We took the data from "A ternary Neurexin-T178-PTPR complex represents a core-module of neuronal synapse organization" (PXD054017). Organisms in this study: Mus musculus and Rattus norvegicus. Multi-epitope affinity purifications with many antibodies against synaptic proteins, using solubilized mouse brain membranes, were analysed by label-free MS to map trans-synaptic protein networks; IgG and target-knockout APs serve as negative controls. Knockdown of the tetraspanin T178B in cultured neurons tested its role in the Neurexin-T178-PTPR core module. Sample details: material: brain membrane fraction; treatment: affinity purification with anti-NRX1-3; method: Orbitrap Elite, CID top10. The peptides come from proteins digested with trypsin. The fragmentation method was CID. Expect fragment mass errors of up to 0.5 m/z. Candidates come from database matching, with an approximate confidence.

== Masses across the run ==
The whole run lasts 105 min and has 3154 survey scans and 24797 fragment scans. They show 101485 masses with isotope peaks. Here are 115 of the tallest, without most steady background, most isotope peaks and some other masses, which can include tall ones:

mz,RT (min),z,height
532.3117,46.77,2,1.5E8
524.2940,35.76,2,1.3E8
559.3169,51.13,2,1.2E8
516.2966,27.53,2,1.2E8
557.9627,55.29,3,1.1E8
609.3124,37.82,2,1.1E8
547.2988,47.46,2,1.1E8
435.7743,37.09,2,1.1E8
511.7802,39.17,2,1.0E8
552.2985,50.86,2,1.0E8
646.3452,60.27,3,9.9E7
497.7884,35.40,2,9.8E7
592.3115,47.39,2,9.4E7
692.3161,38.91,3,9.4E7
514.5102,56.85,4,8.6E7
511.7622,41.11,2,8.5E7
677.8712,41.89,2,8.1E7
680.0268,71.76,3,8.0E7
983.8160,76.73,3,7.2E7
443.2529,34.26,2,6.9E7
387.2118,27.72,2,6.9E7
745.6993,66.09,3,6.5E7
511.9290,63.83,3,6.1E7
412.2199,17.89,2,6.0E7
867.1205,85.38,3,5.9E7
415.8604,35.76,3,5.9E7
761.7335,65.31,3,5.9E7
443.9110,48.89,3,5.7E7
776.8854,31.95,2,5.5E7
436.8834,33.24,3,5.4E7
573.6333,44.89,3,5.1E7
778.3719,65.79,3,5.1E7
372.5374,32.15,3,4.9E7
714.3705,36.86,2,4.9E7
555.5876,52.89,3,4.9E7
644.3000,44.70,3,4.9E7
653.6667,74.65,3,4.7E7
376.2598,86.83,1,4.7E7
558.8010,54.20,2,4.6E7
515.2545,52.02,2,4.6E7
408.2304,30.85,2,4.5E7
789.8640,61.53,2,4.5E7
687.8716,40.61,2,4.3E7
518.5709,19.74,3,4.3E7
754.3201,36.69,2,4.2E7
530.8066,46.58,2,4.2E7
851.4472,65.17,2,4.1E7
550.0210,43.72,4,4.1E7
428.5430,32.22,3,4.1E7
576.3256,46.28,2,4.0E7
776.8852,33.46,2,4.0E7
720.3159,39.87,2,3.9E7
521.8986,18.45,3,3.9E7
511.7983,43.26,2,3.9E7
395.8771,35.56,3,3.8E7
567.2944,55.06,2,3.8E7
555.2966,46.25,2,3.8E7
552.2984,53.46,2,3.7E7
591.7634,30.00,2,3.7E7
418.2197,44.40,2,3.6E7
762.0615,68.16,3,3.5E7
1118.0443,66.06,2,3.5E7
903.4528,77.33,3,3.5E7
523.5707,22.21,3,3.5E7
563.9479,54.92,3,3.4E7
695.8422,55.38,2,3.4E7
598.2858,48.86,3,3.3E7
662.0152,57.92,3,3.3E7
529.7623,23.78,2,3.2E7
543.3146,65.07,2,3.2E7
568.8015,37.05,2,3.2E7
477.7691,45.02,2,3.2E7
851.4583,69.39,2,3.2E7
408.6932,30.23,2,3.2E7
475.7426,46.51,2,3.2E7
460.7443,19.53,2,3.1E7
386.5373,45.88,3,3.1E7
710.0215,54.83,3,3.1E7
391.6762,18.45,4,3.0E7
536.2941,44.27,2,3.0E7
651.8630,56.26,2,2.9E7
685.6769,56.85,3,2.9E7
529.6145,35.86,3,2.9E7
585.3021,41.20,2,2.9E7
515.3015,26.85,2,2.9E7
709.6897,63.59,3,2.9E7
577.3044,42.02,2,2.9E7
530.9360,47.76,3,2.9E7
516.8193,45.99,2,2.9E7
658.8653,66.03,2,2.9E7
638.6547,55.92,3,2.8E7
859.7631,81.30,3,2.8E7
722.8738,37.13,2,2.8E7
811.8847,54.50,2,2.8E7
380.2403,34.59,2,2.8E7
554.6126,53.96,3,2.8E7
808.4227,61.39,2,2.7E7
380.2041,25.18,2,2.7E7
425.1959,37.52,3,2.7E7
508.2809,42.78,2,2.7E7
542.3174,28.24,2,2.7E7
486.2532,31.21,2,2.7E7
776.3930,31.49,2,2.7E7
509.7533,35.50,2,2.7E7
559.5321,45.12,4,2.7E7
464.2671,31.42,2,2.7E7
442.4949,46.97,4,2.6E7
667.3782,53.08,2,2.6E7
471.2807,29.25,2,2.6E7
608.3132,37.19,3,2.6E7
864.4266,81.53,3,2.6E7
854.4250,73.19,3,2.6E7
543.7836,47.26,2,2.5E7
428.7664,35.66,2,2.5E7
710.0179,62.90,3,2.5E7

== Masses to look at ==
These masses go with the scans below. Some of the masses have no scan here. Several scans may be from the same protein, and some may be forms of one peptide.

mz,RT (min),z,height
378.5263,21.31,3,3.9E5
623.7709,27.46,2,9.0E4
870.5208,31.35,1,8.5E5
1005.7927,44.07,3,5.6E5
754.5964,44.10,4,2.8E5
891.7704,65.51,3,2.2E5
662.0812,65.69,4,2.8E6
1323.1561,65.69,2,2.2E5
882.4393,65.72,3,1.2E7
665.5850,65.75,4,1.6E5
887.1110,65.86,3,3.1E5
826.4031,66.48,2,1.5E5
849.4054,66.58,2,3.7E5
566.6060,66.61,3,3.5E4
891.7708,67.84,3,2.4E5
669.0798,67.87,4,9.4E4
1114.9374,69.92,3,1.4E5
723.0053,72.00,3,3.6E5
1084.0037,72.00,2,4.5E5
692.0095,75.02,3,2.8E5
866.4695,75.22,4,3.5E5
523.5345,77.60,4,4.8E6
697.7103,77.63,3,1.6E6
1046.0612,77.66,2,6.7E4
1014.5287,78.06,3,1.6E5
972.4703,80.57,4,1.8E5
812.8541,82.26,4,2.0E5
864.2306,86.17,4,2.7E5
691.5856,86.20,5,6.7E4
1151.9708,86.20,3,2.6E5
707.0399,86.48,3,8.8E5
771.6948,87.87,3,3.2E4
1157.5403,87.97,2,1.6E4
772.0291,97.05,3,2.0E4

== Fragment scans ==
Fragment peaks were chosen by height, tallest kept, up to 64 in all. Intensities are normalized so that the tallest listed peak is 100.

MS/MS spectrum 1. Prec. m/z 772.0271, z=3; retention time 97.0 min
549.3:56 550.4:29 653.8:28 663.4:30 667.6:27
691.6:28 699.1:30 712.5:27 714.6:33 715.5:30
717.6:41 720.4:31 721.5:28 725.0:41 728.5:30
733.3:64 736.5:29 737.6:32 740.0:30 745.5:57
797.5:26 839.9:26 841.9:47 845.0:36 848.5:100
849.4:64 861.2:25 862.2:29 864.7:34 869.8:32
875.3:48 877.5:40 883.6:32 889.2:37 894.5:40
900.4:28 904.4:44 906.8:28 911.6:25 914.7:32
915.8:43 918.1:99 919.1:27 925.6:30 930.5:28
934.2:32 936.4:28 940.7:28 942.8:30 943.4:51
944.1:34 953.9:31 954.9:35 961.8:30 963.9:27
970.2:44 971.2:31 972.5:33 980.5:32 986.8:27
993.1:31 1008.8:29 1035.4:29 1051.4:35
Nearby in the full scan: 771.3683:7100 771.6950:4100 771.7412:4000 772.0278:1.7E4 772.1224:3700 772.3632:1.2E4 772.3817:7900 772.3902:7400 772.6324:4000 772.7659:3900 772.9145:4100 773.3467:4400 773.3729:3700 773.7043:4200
Peak identities: 848.5: y8, 733.3: b13^2, 849.4: y8 13C, 549.3: y5, 943.4: y17^2, 1051.4: b9, 980.5: b8, 1035.4: y19^2, 930.5: y9-NH3, 667.6: y13^2
Best match: DEAIYEC[+57.0215]VASNNVGEISVSTR at M+1
How sure: very weak
Alternative assignments: DEAIYEC[+57.0215]VASNN[+0.9840]VGEISVSTR (very weak); DEAIYEC[+57.0215]VASN[+0.9840]NVGEISVSTR (very weak)
From: Receptor-type tyrosine-protein phosphatase delta (Ptprd, Q64487), if the peptide is right

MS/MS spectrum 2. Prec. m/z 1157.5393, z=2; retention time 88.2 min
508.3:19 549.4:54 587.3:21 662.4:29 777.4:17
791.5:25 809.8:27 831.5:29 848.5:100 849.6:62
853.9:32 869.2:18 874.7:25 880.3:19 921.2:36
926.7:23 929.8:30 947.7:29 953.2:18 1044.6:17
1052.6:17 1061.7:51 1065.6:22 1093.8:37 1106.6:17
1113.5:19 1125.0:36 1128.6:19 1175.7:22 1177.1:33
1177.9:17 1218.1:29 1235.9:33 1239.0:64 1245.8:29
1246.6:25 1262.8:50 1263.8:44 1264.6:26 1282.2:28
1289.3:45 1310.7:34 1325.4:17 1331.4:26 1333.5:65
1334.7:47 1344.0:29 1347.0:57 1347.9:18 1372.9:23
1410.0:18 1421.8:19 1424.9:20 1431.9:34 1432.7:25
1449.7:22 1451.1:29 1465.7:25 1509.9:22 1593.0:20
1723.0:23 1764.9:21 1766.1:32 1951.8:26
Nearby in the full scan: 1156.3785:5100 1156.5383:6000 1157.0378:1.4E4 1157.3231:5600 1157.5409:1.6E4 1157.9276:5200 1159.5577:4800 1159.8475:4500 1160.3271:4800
Peak identities: 848.5: y8, 1333.5: y13, 849.6: y8 13C, 549.4: y5, 1061.7: y10, 1262.8: y12, 1334.7: y13 13C, 1263.8: y12 13C, 662.4: y6, 947.7: y9, 831.5: y8-NH3, 791.5: y7, 1465.7: b13, 1175.7: y11, 1764.9: b16, 1593.0: y15, 1044.6: y10-NH3
Best match: DEAIYEC[+57.0215]VASNNVGEISVSTR at M+1
How sure: very strong
Alternative assignments: none
From: Receptor-type tyrosine-protein phosphatase delta (Ptprd, Q64487)

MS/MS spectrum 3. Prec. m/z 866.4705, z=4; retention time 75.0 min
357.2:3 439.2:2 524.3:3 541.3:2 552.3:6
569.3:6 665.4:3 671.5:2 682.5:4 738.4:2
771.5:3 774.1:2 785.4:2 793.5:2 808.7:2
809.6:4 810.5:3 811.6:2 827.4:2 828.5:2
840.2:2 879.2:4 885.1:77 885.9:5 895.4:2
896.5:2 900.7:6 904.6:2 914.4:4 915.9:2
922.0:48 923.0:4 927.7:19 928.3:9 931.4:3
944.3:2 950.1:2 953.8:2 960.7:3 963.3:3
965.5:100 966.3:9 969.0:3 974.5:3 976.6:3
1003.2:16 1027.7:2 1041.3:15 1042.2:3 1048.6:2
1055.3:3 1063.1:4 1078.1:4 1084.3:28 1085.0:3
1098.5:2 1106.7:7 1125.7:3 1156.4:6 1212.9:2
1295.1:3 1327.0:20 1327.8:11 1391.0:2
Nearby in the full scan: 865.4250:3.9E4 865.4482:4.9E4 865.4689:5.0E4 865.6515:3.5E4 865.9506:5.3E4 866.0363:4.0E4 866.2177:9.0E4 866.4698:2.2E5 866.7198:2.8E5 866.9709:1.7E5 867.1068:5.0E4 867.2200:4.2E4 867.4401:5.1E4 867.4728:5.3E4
Peak identities: 965.5: y27^3, 885.1: y25^3, 1084.3: y30^3, 1327.0: y25^2, 927.7: y26^3, 1003.2: y28^3, 1041.3: y29^3, 1106.7: y21^2, 552.3: b5-NH3, 1156.4: y22^2, 569.3: b5, 1063.1: y20^2, 914.4: y9, 682.5: b6, 665.4: b6-NH3, 1391.0: y26^2, 840.2: y16^2, 1212.9: y23^2, 793.5: b7-NH3, 671.5: y6
Best match: VLENILQPMIVSGM[+15.9949]LEHETIQGVSGVKPTGLR at M+1
How sure: strong
Alternative assignments: VLENILQPM[+15.9949]IVSGMLEHETIQGVSGVKPTGLR at M+1 (very weak)
The site of the modification is ambiguous.
From: Unconventional myosin-Va (Myo5a, Q99104)

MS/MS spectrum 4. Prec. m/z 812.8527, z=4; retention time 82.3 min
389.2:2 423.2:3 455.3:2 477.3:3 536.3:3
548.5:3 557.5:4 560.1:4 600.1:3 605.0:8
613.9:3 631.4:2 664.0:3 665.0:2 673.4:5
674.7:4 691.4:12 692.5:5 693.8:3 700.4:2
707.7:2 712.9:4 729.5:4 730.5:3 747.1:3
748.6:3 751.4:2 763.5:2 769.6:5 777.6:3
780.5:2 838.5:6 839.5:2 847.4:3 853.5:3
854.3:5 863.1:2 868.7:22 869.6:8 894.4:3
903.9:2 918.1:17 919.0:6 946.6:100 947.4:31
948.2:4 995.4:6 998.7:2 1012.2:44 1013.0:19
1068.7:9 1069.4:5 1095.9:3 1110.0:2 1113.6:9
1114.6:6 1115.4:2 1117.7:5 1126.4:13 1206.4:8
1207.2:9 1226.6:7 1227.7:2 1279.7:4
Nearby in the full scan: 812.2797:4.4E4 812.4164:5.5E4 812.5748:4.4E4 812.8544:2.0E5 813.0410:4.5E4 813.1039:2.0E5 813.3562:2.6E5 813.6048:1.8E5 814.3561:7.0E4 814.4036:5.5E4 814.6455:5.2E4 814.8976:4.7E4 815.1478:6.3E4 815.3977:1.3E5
Peak identities: 946.6: y14^2, 1012.2: y15^2, 868.7: y12^2, 918.1: y13^2, 1126.4: y17^2, 691.4: b6, 1113.6: b9, 1068.7: y16^2 or y7, 1226.6: b10, 838.5: b7, 1114.6: b9 13C, 673.4: b6-H2O, 692.5: b6 13C, 1279.7: y19^2, 477.3: b4, 1227.7: b10 13C, 839.5: b7 13C, 998.7: b8
Best match: HEPLTIFC[+57.0215]DLMGVDYEEMC[+57.0215]HWLC[+57.0215]HR
How sure: very strong
Alternative assignments: none
From: Unconventional myosin-Va (Myo5a, Q99104)

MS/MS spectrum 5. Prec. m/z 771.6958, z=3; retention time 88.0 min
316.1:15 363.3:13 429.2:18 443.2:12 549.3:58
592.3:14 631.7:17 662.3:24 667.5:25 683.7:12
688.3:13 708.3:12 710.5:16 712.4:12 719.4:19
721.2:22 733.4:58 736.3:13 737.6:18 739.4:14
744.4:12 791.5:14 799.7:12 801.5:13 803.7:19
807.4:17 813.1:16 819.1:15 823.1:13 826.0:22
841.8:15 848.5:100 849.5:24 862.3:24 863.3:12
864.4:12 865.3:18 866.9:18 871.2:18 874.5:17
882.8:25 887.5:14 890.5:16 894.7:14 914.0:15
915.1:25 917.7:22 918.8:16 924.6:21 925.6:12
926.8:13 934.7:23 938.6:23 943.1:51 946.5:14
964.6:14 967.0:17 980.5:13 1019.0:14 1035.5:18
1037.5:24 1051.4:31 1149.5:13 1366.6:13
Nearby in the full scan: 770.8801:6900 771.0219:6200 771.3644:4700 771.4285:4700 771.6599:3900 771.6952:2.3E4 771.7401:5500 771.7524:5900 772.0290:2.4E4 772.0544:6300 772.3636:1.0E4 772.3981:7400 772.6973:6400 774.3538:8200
Peak identities: 848.5: y8, 549.3: y5, 733.4: b13^2, 943.1: y17^2, 1051.4: b9, 882.8: b16^2, 667.5: y13^2, 662.3: y6, 849.5: y8 13C, 721.2: b6, 429.2: b4, 1035.5: y19^2, 967.0: b18-H2O^2, 316.1: b3, 592.3: b5, 791.5: y7, 980.5: b8, 363.3: y3, 1366.6: b12, 683.7: b12^2
Best match: DEAIYEC[+57.0215]VASNNVGEISVSTR
How sure: very strong
Alternative assignments: none
From: Receptor-type tyrosine-protein phosphatase delta (Ptprd, Q64487)

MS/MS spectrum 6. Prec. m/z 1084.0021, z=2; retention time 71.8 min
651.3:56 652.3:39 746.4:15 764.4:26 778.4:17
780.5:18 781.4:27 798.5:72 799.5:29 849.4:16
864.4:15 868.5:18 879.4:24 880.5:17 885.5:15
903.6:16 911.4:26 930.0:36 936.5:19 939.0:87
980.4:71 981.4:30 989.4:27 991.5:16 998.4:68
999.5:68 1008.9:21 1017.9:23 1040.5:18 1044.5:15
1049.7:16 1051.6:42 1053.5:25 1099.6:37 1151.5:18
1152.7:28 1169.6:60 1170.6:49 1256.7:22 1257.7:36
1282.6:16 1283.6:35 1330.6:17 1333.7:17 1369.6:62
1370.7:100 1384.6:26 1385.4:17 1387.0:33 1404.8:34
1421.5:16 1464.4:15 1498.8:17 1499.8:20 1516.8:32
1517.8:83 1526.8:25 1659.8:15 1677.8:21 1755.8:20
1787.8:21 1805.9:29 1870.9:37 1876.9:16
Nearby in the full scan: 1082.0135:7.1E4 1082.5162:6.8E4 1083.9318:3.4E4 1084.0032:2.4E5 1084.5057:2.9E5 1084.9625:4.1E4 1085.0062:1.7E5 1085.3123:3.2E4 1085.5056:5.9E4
Peak identities: 798.5: b8, 999.5: b11, 998.4: y9, 1369.6: y14, 1169.6: b13, 651.3: y6, 1170.6: b13 13C, 1516.8: b16, 799.5: b8 13C, 781.4: b8-NH3, 911.4: y8, 764.4: y7, 1256.7: b14, 1787.8: b18-NH3, 1499.8: b16-NH3, 780.5: b8-H2O, 868.5: b9-NH3, 1151.5: y11-NH3 or b13-H2O, 1498.8: b16-H2O, 1282.6: y13, 885.5: b9, 1659.8: b17-NH3
Best match: TPVDQTGVSGGVASFIC[+57.0215]QATGD
How sure: strong
Alternative assignments: none
From: Receptor-type tyrosine-protein phosphatase delta (Ptprd, Q64487)

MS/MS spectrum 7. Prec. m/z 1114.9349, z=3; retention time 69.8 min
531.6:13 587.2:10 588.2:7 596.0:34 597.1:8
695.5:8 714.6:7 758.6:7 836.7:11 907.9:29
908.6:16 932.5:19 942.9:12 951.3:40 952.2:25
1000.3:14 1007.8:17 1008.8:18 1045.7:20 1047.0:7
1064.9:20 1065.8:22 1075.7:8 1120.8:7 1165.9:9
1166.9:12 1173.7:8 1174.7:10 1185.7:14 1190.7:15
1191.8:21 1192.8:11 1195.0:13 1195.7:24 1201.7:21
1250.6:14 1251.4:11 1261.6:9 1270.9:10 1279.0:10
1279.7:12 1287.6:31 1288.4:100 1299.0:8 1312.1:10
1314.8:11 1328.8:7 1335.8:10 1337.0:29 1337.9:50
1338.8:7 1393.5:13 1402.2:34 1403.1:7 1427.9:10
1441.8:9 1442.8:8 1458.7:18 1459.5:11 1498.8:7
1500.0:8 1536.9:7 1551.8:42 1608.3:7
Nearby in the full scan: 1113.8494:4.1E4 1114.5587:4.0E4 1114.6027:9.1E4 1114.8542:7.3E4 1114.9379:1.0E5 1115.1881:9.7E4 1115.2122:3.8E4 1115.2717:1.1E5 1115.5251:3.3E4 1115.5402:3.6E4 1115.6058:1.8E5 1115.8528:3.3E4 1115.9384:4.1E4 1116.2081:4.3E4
Peak identities: 951.3: y17^2, 1402.2: y25^2, 596.0: y10^2, 1287.6: y23^2, 907.9: y16^2, 1064.9: y19^2, 1458.7: y26^2, 1190.7: y10, 1195.0: y21^2, 531.6: y9^2, 1441.8: b13, 695.5: y6, 1173.7: y10-NH3, 1442.8: b13 13C, 1608.3: y29^2, 1120.8: y20-H2O^2
Best match: KIGELEVGQMENISPGQ[+0.9840]IIDEPIRPVNIPR
How sure: very weak
Alternative assignments: KIGELEVGQMENISPGQIIDEPIRPVN[+0.9840]IPR (very weak); KIGELEVGQMEN[+0.9840]ISPGQIIDEPIRPVNIPR (very weak)
The site of the modification is ambiguous.
From: Unconventional myosin-Va (Myo5a, Q99104), if the peptide is right

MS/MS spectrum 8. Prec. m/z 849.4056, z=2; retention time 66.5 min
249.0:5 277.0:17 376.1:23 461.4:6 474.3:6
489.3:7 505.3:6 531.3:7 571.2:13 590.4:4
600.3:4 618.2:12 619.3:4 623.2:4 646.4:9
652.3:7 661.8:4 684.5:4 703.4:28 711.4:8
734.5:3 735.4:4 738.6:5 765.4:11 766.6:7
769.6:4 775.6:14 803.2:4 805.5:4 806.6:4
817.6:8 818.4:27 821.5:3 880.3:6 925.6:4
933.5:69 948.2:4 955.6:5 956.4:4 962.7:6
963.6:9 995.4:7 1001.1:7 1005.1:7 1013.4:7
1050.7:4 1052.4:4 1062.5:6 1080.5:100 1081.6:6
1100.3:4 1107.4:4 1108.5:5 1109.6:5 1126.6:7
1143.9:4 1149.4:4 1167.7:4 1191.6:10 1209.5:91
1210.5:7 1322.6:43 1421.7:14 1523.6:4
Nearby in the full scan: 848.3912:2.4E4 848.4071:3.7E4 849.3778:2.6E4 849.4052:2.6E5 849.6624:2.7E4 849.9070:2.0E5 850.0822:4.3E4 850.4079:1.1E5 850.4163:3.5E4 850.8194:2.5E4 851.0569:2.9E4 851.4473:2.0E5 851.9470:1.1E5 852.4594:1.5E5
Peak identities: 1080.5: y10, 1209.5: y11, 933.5: y9, 1322.6: y12, 703.4: y7, 818.4: y8, 376.1: b3, 277.0: b2, 1421.7: y13, 618.2: b5, 765.4: b6, 1191.6: y11-H2O, 646.4: y6, 711.4: y13^2, 531.3: y5, 489.3: b4, 1210.5: y11 13C, 995.4: b8, 1081.6: y10 13C, 461.4: a4, 474.3: y4, 880.3: b7, 1062.5: y10-H2O, 249.0: a2, 590.4: a5, 1149.4: b10-H2O, 619.3: b5 13C, 1523.6: b14, 600.3: b5-H2O, 1052.4: b9
Best match: FEVIEFDDGS[+27.9949]GSVLR
How sure: strong
Alternative assignments: none
From: Receptor-type tyrosine-protein phosphatase delta (Ptprd, Q64487)

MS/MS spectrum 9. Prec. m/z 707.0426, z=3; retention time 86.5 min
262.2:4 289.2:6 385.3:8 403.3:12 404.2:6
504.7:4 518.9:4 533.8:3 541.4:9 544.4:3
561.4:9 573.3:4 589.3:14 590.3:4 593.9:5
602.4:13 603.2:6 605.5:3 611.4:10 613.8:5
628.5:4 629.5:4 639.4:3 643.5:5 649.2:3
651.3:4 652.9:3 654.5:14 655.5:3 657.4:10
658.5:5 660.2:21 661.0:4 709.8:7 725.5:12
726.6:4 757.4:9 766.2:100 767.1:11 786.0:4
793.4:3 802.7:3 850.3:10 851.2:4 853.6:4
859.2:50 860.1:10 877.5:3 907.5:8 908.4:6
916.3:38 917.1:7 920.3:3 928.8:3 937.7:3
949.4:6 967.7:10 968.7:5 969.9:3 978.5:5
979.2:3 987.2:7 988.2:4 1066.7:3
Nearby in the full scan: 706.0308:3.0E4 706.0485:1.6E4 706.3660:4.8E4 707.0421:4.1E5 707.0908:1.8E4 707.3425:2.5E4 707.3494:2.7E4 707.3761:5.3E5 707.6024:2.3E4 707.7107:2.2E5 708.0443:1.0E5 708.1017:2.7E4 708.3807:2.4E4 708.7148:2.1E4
Peak identities: 766.2: y14^2, 859.2: y15^2, 916.3: y16^2 or b7, 660.2: y12^2 or y17^3, 589.3: b4, 654.5: y6, 602.4: y11^2, 725.5: y7, 403.3: b3, 967.7: y9, 850.3: y15-H2O^2 or b14-NH3^2, 611.4: y16^3, 757.4: y14-NH3^2 or y14-H2O^2, 561.4: a4, 541.4: y5, 385.3: b3-H2O, 987.2: b17^2, 289.2: b2, 968.7: y9 13C, 726.6: y7 13C, 590.3: b4 13C, 853.6: y8, 655.5: y6 13C, 1066.7: y10, 937.7: b16^2, 533.8: y10^2
Best match: [+27.9949]-LFNWIVDHVNQALHSAVK
How sure: strong
Alternative assignments: none
From: Unconventional myosin-Va (Myo5a, Q99104)

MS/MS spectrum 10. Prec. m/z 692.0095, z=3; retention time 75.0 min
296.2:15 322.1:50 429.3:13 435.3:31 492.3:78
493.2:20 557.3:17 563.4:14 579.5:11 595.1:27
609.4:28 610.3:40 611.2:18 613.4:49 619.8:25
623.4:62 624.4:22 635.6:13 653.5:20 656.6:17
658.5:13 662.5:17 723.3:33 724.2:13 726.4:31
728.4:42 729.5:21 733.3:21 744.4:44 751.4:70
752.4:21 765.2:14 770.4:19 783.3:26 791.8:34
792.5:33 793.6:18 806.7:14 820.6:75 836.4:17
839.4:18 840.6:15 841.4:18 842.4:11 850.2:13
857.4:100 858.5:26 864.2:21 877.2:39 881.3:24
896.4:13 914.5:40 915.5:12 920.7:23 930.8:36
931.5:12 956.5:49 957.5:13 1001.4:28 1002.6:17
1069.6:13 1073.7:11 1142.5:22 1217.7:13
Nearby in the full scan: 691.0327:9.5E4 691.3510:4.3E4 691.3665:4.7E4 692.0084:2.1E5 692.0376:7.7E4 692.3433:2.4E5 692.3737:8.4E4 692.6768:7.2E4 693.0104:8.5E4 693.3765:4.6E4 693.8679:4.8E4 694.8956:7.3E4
Peak identities: 857.4: b8, 492.3: y4, 820.6: b15^2, 751.4: y6, 623.4: y5, 322.1: y2, 744.4: b7, 914.5: y7, 877.2: b16^2, 791.8: b14^2, 435.3: y3, 726.4: b13^2, 1001.4: y8, 609.4: y10^2, 858.5: b8 13C, 624.4: y5 13C, 1142.5: b11-H2O, 733.3: y6-H2O, 752.4: y6 13C, 493.2: y4 13C, 839.4: b8-H2O, 1002.6: y8 13C, 662.5: b12^2, 896.4: y7-H2O, 915.5: y7 13C
Best match: QAC[+57.0215]TLLGISESYQMGIFR
How sure: very strong
Alternative assignments: none
From: Unconventional myosin-Va (Myo5a, Q99104)

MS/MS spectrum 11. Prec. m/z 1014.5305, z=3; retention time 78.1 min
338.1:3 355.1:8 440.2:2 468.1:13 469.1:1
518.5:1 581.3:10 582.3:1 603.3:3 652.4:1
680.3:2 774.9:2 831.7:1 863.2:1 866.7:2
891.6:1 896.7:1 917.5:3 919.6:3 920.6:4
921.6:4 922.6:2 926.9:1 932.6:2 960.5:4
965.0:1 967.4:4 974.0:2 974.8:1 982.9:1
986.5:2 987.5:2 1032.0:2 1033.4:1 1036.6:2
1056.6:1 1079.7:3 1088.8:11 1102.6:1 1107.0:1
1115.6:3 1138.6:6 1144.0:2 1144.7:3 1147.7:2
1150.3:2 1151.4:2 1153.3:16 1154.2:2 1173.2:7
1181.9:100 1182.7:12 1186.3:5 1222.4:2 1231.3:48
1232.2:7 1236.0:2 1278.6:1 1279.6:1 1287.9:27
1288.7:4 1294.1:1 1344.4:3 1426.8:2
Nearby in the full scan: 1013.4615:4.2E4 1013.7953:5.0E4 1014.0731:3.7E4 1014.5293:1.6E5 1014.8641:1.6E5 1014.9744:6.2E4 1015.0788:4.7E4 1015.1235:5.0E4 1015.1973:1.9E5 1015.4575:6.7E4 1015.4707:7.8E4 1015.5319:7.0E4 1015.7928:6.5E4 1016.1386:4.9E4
Peak identities: 1181.9: y21^2, 1231.3: y22^2, 1287.9: y23^2, 1153.3: y20^2, 468.1: b4, 1088.8: y19^2, 581.3: b5, 355.1: b3, 967.4: y26^3, 919.6: y8, 1079.7: y19-H2O^2, 338.1: b3-NH3, 1344.4: y24^2, 917.5: y16^2, 680.3: b6, 440.2: a4, 774.9: y13^2, 974.0: y17^2, 469.1: b4 13C, 582.3: b5 13C
Best match: [+27.9949]-NPDILVGENDLTALSYLHEPAVLHNLR
How sure: strong
Alternative assignments: none
From: Unconventional myosin-Va (Myo5a, Q99104)

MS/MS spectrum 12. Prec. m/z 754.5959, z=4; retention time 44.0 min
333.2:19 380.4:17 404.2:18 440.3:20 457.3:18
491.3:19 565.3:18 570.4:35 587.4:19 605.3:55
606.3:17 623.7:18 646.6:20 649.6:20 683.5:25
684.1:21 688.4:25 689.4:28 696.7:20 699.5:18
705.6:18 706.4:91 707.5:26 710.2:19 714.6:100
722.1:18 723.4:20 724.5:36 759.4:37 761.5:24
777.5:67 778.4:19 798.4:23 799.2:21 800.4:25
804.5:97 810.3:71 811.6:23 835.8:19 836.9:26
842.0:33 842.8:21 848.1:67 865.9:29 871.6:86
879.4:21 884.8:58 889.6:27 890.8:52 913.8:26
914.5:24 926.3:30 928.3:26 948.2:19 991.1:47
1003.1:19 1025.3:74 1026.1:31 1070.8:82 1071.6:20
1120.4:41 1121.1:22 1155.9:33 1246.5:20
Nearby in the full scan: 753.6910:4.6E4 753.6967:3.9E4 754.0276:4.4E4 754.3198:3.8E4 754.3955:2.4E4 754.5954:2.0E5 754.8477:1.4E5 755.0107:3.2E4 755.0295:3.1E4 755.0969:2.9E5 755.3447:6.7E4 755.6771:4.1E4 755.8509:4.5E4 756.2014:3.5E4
Peak identities: 706.4: y7, 1070.8: b19^2, 777.5: y8, 605.3: y6, 1120.4: b20^2, 570.4: b6, 1155.9: b21^2, 926.3: b17^2, 689.4: y7-NH3, 707.5: y7 13C, 914.5: b9, 879.4: y16^2, 440.3: b5-NH3, 491.3: y5, 778.4: y8 13C, 333.2: y3, 457.3: b5, 699.5: b7, 404.2: y4, 606.3: y6 13C
Best match: SGALQIEQSEESDQGKYEC[+57.0215]VATNSAGTR
How sure: strong
Alternative assignments: none
From: a variant or close relative of Receptor-type tyrosine-protein phosphatase delta (Ptprd, Q64487)

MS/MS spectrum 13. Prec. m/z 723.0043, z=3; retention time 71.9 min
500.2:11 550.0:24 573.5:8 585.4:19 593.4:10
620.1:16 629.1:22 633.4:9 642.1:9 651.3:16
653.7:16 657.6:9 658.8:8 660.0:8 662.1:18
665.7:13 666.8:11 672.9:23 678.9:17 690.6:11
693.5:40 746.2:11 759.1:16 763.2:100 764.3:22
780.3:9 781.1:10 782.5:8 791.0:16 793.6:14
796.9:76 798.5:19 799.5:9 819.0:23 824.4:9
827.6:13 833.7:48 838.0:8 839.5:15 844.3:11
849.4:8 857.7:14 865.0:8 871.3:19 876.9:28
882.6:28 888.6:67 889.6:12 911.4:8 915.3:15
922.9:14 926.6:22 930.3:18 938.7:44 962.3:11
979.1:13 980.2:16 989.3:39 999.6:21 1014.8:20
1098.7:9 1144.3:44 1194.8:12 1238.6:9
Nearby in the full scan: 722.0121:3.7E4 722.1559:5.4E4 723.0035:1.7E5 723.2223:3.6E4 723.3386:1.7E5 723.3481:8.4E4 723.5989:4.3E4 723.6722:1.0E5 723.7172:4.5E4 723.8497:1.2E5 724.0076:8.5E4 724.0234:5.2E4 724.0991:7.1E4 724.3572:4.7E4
Same neutral mass as scan 6, in a different charge state and at about the same time. Recurring here: scan 6's b8, b11, y6 and y8.
Peak identities: 938.7: b19^2, 693.5: b15-H2O^2, 989.3: b20^2, 550.0: b12^2, 629.1: b14^2, 999.6: b11, 798.5: b8, 585.4: b13^2, 651.3: y6, 759.1: b16^2, 500.2: b11^2, 1098.7: b12, 799.5: b8 13C, 911.4: y8
Best match: TPVDQTGVSGGVASFIC[+57.0215]QATGD
How sure: strong
Alternative assignments: none
From: Receptor-type tyrosine-protein phosphatase delta (Ptprd, Q64487)

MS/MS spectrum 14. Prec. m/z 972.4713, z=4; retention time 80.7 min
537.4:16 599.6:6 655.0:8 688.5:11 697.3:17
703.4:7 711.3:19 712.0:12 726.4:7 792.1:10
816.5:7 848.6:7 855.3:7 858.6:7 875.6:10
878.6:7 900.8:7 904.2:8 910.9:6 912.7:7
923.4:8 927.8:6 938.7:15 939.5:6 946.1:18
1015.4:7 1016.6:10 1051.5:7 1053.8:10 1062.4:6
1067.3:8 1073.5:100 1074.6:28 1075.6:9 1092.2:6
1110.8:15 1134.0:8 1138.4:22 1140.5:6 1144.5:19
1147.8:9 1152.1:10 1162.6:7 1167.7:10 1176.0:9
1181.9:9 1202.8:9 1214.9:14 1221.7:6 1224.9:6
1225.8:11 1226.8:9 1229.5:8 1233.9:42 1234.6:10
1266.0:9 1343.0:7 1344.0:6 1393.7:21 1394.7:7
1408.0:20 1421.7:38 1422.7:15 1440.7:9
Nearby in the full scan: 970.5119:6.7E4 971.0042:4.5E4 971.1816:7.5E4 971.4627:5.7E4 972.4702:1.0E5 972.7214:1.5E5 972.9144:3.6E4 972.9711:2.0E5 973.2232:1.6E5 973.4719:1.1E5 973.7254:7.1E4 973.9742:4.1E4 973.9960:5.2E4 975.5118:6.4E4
Peak identities: 1073.5: y9, 1233.9: y20^2, 1421.7: b11, 1074.6: y9 13C, 1393.7: a11, 1408.0: b22^2, 711.3: b11^2, 537.4: y9^2, 1422.7: b11 13C, 1016.6: b16^2, 1147.8: b18^2, 923.4: b7, 1162.6: b9-H2O, 1051.5: b8, 703.4: y6, 816.5: y7, 1092.2: y18^2
Best match: LEQEEYMKEQIPWTLIDFYDNQPC[+57.0215]INLIESK
How sure: strong
Alternative assignments: none
From: Unconventional myosin-Va (Myo5a, Q99104)

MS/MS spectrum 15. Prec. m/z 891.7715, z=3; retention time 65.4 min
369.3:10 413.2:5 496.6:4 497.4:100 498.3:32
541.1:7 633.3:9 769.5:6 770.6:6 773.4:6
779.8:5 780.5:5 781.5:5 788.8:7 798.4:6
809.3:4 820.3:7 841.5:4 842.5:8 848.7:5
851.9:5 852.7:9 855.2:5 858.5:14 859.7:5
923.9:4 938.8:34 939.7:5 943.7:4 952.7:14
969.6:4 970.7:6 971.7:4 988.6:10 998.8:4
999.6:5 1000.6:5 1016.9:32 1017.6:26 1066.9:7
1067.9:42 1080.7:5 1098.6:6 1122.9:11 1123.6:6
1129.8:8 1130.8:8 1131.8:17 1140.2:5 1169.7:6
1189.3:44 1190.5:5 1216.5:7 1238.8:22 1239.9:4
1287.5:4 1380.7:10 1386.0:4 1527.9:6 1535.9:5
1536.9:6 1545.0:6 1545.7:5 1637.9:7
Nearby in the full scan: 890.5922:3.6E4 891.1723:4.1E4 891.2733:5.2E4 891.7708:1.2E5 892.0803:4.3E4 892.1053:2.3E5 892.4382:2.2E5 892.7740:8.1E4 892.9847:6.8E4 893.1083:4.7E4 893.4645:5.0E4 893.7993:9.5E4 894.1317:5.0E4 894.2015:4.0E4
Peak identities: 497.4: y4, 938.8: y18^2, 498.3: y4 13C, 1016.9: y20^2, 952.7: b19^2, 858.5: y25^3, 1122.9: y22-NH3^2, 1129.8: y10, 1169.7: b13, 1098.6: b12, 798.4: b8, 999.6: b11, 413.2: b4, 969.6: y9, 841.5: y8
Best match: TPVDQTGVSGGVAS[+27.9949]FIC[+57.0215]QATGDPRPK
How sure: very weak
Alternative assignments: none
From: Receptor-type tyrosine-protein phosphatase delta (Ptprd, Q64487), if the peptide is right

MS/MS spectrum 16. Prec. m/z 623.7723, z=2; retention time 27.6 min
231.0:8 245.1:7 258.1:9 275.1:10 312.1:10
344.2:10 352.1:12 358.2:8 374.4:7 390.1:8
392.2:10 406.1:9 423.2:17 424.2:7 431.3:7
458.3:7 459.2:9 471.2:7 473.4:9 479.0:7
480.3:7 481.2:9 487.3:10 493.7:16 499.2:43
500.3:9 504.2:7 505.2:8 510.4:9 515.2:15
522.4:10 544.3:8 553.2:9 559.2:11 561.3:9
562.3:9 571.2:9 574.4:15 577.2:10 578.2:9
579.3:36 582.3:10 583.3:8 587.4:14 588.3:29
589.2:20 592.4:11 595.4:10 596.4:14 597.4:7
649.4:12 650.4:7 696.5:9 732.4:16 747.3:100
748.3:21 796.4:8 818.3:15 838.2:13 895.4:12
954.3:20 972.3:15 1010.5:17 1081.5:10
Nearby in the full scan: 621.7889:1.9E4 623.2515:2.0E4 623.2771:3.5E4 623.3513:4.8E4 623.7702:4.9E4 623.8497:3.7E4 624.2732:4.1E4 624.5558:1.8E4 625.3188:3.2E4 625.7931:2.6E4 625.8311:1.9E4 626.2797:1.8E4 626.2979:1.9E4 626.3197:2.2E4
Peak identities: 954.3: b8-H2O, 1010.5: y8, 732.4: y6, 515.2: b4, 972.3: b8, 352.1: b3, 895.4: y7, 1081.5: y9, 275.1: y2, 258.1: y2-NH3, 505.2: y4, 390.1: y3
Best match: [+27.9949]-HADYLNDDQK
How sure: strong
Alternative assignments: none
From: Unconventional myosin-Va (Myo5a, Q99104)

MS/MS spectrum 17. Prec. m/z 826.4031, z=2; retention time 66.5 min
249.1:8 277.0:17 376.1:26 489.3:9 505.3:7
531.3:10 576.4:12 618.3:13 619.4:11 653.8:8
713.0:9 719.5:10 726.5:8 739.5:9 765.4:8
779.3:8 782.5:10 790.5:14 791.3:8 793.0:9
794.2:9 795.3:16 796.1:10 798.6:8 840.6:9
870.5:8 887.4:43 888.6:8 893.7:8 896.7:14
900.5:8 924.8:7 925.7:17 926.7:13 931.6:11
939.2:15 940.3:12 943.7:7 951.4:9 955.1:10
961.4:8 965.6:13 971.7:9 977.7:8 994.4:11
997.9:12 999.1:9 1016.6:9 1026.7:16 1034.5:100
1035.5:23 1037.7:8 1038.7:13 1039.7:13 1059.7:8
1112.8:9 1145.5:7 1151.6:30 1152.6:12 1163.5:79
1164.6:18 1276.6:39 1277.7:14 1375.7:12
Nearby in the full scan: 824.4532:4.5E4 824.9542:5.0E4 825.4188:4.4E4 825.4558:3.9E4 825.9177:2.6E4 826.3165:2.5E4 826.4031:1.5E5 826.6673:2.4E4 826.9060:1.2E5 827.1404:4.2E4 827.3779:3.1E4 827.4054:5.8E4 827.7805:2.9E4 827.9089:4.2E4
Against scan 8, this peptide measures about 46.01 Da lighter. Recurring here: scan 8's b2, b3, b4, b6 and y5. Shifted by that mass: that scan's y9 to 887.4, y10 to 1034.5, y11 to 1163.5, y12 to 1276.6, y13 to 1375.7.
Peak identities: 1034.5: y10, 1163.5: y11, 887.4: y9, 1276.6: y12, 376.1: b3, 1035.5: y10 13C, 1164.6: y11 13C, 277.0: b2, 790.5: y8, 1277.7: y12 13C, 618.3: y6 or b5, 1375.7: y13, 531.3: y5, 489.3: b4, 888.6: y9 13C, 765.4: b6, 249.1: a2, 870.5: y9-NH3, 1145.5: y11-H2O
Best match: FEVIEFD[-18.0106]DGSGSVLR
How sure: moderate
Alternative assignments: none
From: Receptor-type tyrosine-protein phosphatase delta (Ptprd, Q64487), if the peptide is right

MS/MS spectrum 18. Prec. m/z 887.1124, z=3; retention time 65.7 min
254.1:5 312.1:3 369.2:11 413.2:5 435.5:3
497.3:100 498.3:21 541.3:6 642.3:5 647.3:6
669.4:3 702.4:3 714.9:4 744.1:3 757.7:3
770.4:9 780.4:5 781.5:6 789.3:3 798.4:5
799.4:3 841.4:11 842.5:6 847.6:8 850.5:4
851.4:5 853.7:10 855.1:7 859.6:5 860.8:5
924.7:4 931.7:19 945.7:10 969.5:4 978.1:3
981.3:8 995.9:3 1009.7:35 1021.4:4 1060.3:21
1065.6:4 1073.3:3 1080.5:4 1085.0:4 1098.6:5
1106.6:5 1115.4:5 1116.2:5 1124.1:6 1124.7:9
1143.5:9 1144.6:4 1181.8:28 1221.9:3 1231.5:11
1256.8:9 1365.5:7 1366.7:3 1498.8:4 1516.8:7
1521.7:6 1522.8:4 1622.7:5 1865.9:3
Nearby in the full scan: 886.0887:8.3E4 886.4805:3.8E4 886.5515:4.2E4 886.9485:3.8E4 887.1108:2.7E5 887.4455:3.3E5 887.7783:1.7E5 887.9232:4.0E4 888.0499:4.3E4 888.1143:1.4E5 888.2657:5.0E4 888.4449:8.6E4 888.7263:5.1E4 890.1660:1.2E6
Relative to scan 13, this peptide measures about 492.32 Da heavier. Shared peaks include scan 13's b8 and b12. Moved by the same mass: that scan's y6 to 1143.5 (y10 here).
Peak identities: 497.3: y4, 1009.7: y20^2, 1181.8: y23^2, 498.3: y4 13C, 1060.3: y21^2, 931.7: y18^2, 841.4: y8, 1231.5: y24^2, 945.7: b19^2, 853.7: y25^3, 1143.5: y10, 770.4: y7, 1256.8: y11 or b14, 847.6: y25-H2O^3, 981.3: y19^2 or b11-H2O, 1516.8: b16, 1124.1: y22^2, 541.3: b5, 842.5: y8 13C, 1098.6: b12, 642.3: b6, 413.2: b4, 780.4: b8-H2O, 798.4: b8, 859.6: y16^2, 1144.6: y10 13C, 1498.8: b16-H2O, 1080.5: b12-H2O, 969.5: y9, 850.5: y16-H2O^2, 669.4: y6, 799.4: b8 13C, 995.9: b20^2
Best match: TPVDQTGVSGGVASFIC[+71.0371]QATGDPRPK
How sure: strong
Alternative assignments: none
From: Receptor-type tyrosine-protein phosphatase delta (Ptprd, Q64487)

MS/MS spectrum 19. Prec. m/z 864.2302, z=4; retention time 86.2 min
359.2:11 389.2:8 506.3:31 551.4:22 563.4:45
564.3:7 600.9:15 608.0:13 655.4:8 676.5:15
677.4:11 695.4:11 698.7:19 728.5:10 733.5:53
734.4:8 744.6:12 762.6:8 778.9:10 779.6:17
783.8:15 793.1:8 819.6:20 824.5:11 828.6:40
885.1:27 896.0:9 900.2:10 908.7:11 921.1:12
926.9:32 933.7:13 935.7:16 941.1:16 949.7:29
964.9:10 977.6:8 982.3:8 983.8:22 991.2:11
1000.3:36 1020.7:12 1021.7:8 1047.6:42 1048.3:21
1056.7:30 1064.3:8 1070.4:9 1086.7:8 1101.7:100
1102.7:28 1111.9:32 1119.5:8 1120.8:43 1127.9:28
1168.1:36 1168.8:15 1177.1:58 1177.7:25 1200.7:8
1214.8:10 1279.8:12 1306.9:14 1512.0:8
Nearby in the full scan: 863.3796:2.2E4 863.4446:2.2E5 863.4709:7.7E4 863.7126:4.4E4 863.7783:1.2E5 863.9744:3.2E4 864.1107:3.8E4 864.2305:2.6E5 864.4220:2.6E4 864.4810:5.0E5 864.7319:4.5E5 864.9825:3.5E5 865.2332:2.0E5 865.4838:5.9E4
Peak identities: 1101.7: y11, 1177.1: b21^2, 733.5: y7, 563.4: y5, 1120.8: b20^2, 1047.6: b19-H2O^2, 828.6: y8-H2O or b15^2, 1168.1: b21-H2O^2, 1000.3: b18^2, 1111.9: b20-H2O^2, 506.3: y4, 1056.7: b19^2, 949.7: b17^2, 1127.9: y22^2, 1102.7: y11 13C, 885.1: b16^2, 551.4: y11^2, 935.7: y18^2, 676.5: y6, 600.9: b10^2, 1306.9: y25^2, 608.0: y12^2, 933.7: y9, 1279.8: b11-H2O, 991.2: b18-H2O^2, 695.4: b6, 359.2: y3, 824.5: b7-H2O, 728.5: y14^2, 1214.8: y12, 900.2: y17^2, 793.1: b14^2, 1200.7: b10, 734.4: y7 13C, 1086.7: b9, 564.3: y5 13C
Best match: HIFPVTFPFNPSSLALETIQIPASLGLGFIAR
How sure: very strong
Alternative assignments: none
From: Unconventional myosin-Va (Myo5a, Q99104)

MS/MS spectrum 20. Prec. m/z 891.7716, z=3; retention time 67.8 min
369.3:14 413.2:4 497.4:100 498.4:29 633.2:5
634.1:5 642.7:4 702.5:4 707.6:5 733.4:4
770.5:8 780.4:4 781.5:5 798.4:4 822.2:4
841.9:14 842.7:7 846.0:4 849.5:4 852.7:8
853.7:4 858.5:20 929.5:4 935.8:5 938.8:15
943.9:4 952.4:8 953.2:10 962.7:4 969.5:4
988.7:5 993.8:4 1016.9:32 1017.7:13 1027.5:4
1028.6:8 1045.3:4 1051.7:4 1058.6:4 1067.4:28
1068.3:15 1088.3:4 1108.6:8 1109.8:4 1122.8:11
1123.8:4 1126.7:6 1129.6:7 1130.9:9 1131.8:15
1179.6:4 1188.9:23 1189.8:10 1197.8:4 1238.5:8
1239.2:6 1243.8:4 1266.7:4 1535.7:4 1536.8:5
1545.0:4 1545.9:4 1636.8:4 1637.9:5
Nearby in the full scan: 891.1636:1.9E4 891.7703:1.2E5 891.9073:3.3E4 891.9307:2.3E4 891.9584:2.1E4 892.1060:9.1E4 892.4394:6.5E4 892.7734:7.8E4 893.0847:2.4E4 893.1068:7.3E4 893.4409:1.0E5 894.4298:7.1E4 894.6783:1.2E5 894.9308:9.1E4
Relative to scan 18, this peptide measures about 13.98 Da heavier. Shared peaks include that scan's b4, b8, y4, y7 and y9. Shifted by that mass, divided by the ion's charge: that scan's y18^2 to 938.8, y20^2 to 1016.9, y21^2 to 1067.4, y22^2 to 1130.9, y23^2 to 1188.9.
Peak identities: 497.4: y4, 1016.9: y20^2, 498.4: y4 13C, 1067.4: y21^2, 1188.9: y23^2, 858.5: y25^3, 938.8: y18^2, 1130.9: y22^2, 1238.5: y24^2, 770.5: y7, 1108.6: b12-H2O, 1129.6: y10, 1126.7: b12, 707.6: b15-H2O^2, 781.5: b8-NH3, 1197.8: b13, 1545.9: b16 13C, 1109.8: b12-H2O 13C, 780.4: b8-H2O, 798.4: b8, 1027.5: b11, 1545.0: b16, 1266.7: b14-H2O, 413.2: b4, 969.5: y9
Best match: TPVDQTGVS[+27.9949]GGVASFIC[+57.0215]QATGDPRPK
How sure: strong
Alternative assignments: none
From: Receptor-type tyrosine-protein phosphatase delta (Ptprd, Q64487)

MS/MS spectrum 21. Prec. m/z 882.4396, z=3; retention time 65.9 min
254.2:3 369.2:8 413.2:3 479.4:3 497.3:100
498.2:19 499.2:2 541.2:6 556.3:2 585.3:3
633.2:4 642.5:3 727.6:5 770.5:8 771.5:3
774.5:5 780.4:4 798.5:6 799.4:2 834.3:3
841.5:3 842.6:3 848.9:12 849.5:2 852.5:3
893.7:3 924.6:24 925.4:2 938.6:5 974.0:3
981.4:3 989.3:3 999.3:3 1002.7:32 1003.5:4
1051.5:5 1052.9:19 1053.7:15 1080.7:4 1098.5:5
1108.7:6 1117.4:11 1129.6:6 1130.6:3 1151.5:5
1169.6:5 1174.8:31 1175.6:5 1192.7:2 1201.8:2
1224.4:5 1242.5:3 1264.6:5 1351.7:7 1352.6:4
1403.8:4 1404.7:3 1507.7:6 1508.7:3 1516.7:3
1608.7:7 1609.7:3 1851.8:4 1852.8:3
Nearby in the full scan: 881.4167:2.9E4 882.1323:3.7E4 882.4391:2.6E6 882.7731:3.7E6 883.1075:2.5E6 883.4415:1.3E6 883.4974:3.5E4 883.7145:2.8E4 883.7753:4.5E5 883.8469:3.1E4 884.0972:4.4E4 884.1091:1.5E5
Against scan 18, the neutral mass is about 14.02 Da lighter. Shared peaks include scan 18's b5, b6, b8, b12, b16, y4, y7 and y8. Moved by the same mass, divided by the ion's charge: scan 18's b19^2 to 938.6, y10 to 1129.6, y16^2 to 852.5, y18^2 to 924.6, y20^2 to 1002.7.
Peak identities: 497.3: y4, 1002.7: y20^2, 1174.8: y23^2, 924.6: y18^2, 1052.9: y21^2, 498.2: y4 13C, 848.9: y25^3, 1117.4: y22^2, 770.5: y7, 798.5: b8, 541.2: b5, 1129.6: y10, 938.6: b19^2, 1224.4: y24^2, 1169.6: b13, 774.5: y14^2, 1098.5: b12, 780.4: b8-H2O, 1403.8: b15, 479.4: y4-H2O, 841.5: y8, 974.0: y19^2, 413.2: b4, 1516.7: b16, 852.5: y16^2, 771.5: y7 13C, 642.5: b6, 981.4: b11-H2O, 1404.7: b15 13C, 1242.5: y11, 1130.6: y10 13C, 585.3: b13^2, 1192.7: b24-H2O^2, 799.4: b8 13C
Best match: TPVDQTGVSGGVASFIC[+57.0215]QATGDPRPK
How sure: very strong
Alternative assignments: none
From: Receptor-type tyrosine-protein phosphatase delta (Ptprd, Q64487)

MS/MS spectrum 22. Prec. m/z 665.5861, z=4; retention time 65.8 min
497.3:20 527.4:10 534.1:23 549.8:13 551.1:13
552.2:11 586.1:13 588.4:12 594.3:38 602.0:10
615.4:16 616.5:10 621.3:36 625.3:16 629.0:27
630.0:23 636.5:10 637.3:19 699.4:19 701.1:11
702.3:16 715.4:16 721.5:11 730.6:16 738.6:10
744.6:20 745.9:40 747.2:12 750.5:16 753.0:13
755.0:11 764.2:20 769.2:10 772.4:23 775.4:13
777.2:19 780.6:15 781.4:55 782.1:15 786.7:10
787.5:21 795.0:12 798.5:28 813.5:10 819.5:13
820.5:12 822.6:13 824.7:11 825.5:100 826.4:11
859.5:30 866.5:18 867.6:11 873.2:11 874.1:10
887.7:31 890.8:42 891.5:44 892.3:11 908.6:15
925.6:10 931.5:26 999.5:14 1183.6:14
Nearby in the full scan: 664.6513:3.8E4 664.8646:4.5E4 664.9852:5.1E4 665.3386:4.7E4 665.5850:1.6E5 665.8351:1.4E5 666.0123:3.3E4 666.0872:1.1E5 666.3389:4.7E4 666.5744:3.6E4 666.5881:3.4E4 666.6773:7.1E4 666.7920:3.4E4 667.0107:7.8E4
Peak identities: 781.4: y14^2, 745.9: y13^2, 887.7: y17^2, 859.5: y16^2, 798.5: b8, 629.0: b14^2 or y11^2, 931.5: y18^2, 497.3: y4, 699.4: b7, 625.3: b6-NH3, 999.5: b11
Best match: TPVDQTGVSGGVASFIC[+71.0371]QATGDPRPK
How sure: very weak
Alternative assignments: none
From: Receptor-type tyrosine-protein phosphatase delta (Ptprd, Q64487), if the peptide is right

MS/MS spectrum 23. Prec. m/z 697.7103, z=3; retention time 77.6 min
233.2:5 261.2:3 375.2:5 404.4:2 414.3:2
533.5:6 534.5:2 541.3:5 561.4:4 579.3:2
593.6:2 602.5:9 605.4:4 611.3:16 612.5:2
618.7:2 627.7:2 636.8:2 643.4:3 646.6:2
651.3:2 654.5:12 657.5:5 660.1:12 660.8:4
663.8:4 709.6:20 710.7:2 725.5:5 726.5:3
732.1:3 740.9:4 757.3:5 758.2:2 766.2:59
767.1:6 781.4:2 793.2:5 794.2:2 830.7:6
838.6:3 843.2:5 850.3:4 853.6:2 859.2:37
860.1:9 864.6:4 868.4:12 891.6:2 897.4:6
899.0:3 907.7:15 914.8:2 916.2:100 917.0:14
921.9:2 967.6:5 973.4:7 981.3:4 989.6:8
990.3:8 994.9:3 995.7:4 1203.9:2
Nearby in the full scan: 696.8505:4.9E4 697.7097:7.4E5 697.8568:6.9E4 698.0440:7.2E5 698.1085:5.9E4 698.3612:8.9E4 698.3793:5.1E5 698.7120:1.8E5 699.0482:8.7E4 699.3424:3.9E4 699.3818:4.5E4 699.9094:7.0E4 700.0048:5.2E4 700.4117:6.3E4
Against scan 9, this peptide measures about 28.00 Da lighter. Shared peaks include that scan's y5, y6, y7, y8, y9, y11^2, y14^2 and y15^2. Moved by the same mass: scan 9's b2 to 261.2, b3 to 375.2, b4 to 561.4.
Peak identities: 916.2: y16^2, 766.2: y14^2, 859.2: y15^2, 709.6: y13^2, 660.1: y12^2, 654.5: y6, 602.5: y11^2, 989.6: y17^2, 375.2: b3, 967.6: y9, 233.2: a2, 541.3: y5, 725.5: y7, 561.4: b4, 261.2: b2, 404.4: y4, 853.6: y8, 1203.9: y11
Best match: LFNWIVDHVNQALHSAVK
How sure: very strong
Alternative assignments: none
From: Unconventional myosin-Va (Myo5a, Q99104)

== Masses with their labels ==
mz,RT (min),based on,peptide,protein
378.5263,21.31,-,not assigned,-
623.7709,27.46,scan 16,[+27.9949]-HADYLNDDQK,Myo5a
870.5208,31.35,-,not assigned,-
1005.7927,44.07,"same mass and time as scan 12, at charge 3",SGALQIEQSEESDQGKYEC[+57.0215]VATNSAGTR,a variant or close relative of Ptprd
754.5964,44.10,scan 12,SGALQIEQSEESDQGKYEC[+57.0215]VATNSAGTR,a variant or close relative of Ptprd
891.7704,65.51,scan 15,TPVDQTGVSGGVAS[+27.9949]FIC[+57.0215]QATGDPRPK (only a guess),"Ptprd, if the peptide is right"
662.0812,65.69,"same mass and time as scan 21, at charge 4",TPVDQTGVSGGVASFIC[+57.0215]QATGDPRPK,Ptprd
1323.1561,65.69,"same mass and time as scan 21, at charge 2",TPVDQTGVSGGVASFIC[+57.0215]QATGDPRPK,Ptprd
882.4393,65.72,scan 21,TPVDQTGVSGGVASFIC[+57.0215]QATGDPRPK,Ptprd
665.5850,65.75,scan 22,TPVDQTGVSGGVASFIC[+71.0371]QATGDPRPK (only a guess),"Ptprd, if the peptide is right"
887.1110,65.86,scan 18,TPVDQTGVSGGVASFIC[+71.0371]QATGDPRPK,Ptprd
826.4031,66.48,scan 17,FEVIEFD[-18.0106]DGSGSVLR (uncertain),"Ptprd, if the peptide is right"
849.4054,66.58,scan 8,FEVIEFDDGS[+27.9949]GSVLR,Ptprd
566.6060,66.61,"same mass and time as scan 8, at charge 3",FEVIEFDDGS[+27.9949]GSVLR,Ptprd
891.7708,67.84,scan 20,TPVDQTGVS[+27.9949]GGVASFIC[+57.0215]QATGDPRPK,Ptprd
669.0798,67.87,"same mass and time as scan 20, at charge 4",TPVDQTGVS[+27.9949]GGVASFIC[+57.0215]QATGDPRPK,Ptprd
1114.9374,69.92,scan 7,KIGELEVGQMENISPGQ[+0.9840]IIDEPIRPVNIPR (only a guess),"Myo5a, if the peptide is right"
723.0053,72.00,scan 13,TPVDQTGVSGGVASFIC[+57.0215]QATGD,Ptprd
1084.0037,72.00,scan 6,TPVDQTGVSGGVASFIC[+57.0215]QATGD,Ptprd
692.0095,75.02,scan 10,QAC[+57.0215]TLLGISESYQMGIFR,Myo5a
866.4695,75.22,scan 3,VLENILQPMIVSGM[+15.9949]LEHETIQGVSGVKPTGLR at M+1 (site uncertain),Myo5a
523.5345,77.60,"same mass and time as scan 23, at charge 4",LFNWIVDHVNQALHSAVK,Myo5a
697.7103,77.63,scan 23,LFNWIVDHVNQALHSAVK,Myo5a
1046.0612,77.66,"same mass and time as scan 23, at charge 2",LFNWIVDHVNQALHSAVK,Myo5a
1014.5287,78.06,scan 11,[+27.9949]-NPDILVGENDLTALSYLHEPAVLHNLR,Myo5a
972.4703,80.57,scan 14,LEQEEYMKEQIPWTLIDFYDNQPC[+57.0215]INLIESK,Myo5a
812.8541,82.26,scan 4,HEPLTIFC[+57.0215]DLMGVDYEEMC[+57.0215]HWLC[+57.0215]HR,Myo5a
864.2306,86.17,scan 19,HIFPVTFPFNPSSLALETIQIPASLGLGFIAR,Myo5a
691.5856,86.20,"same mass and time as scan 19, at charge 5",HIFPVTFPFNPSSLALETIQIPASLGLGFIAR,Myo5a
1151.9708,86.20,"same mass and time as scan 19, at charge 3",HIFPVTFPFNPSSLALETIQIPASLGLGFIAR,Myo5a
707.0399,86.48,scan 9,[+27.9949]-LFNWIVDHVNQALHSAVK,Myo5a
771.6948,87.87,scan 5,DEAIYEC[+57.0215]VASNNVGEISVSTR,Ptprd
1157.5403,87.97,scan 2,DEAIYEC[+57.0215]VASNNVGEISVSTR at M+1,Ptprd
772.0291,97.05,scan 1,DEAIYEC[+57.0215]VASNNVGEISVSTR at M+1 (only a guess),"Ptprd, if the peptide is right"

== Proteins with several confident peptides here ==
- Scans 2, 5, 6, 8, 12, 13, 18, 20 and 21: 5 peptides of Receptor-type tyrosine-protein phosphatase delta (Ptprd, Q64487) or of its close relatives. Scans 1, 15, 17 and 22 may belong here too.
- Scans 3, 4, 9, 10, 11, 14, 16, 19 and 23: 8 peptides of Unconventional myosin-Va (Myo5a, Q99104). These scans cover residues 64-90, 310-327, 354-378, 411-428, 472-502, 1517-1526, 1614-1645 and 1821-1852 of its 1853 residues. Scan 7 may belong here too.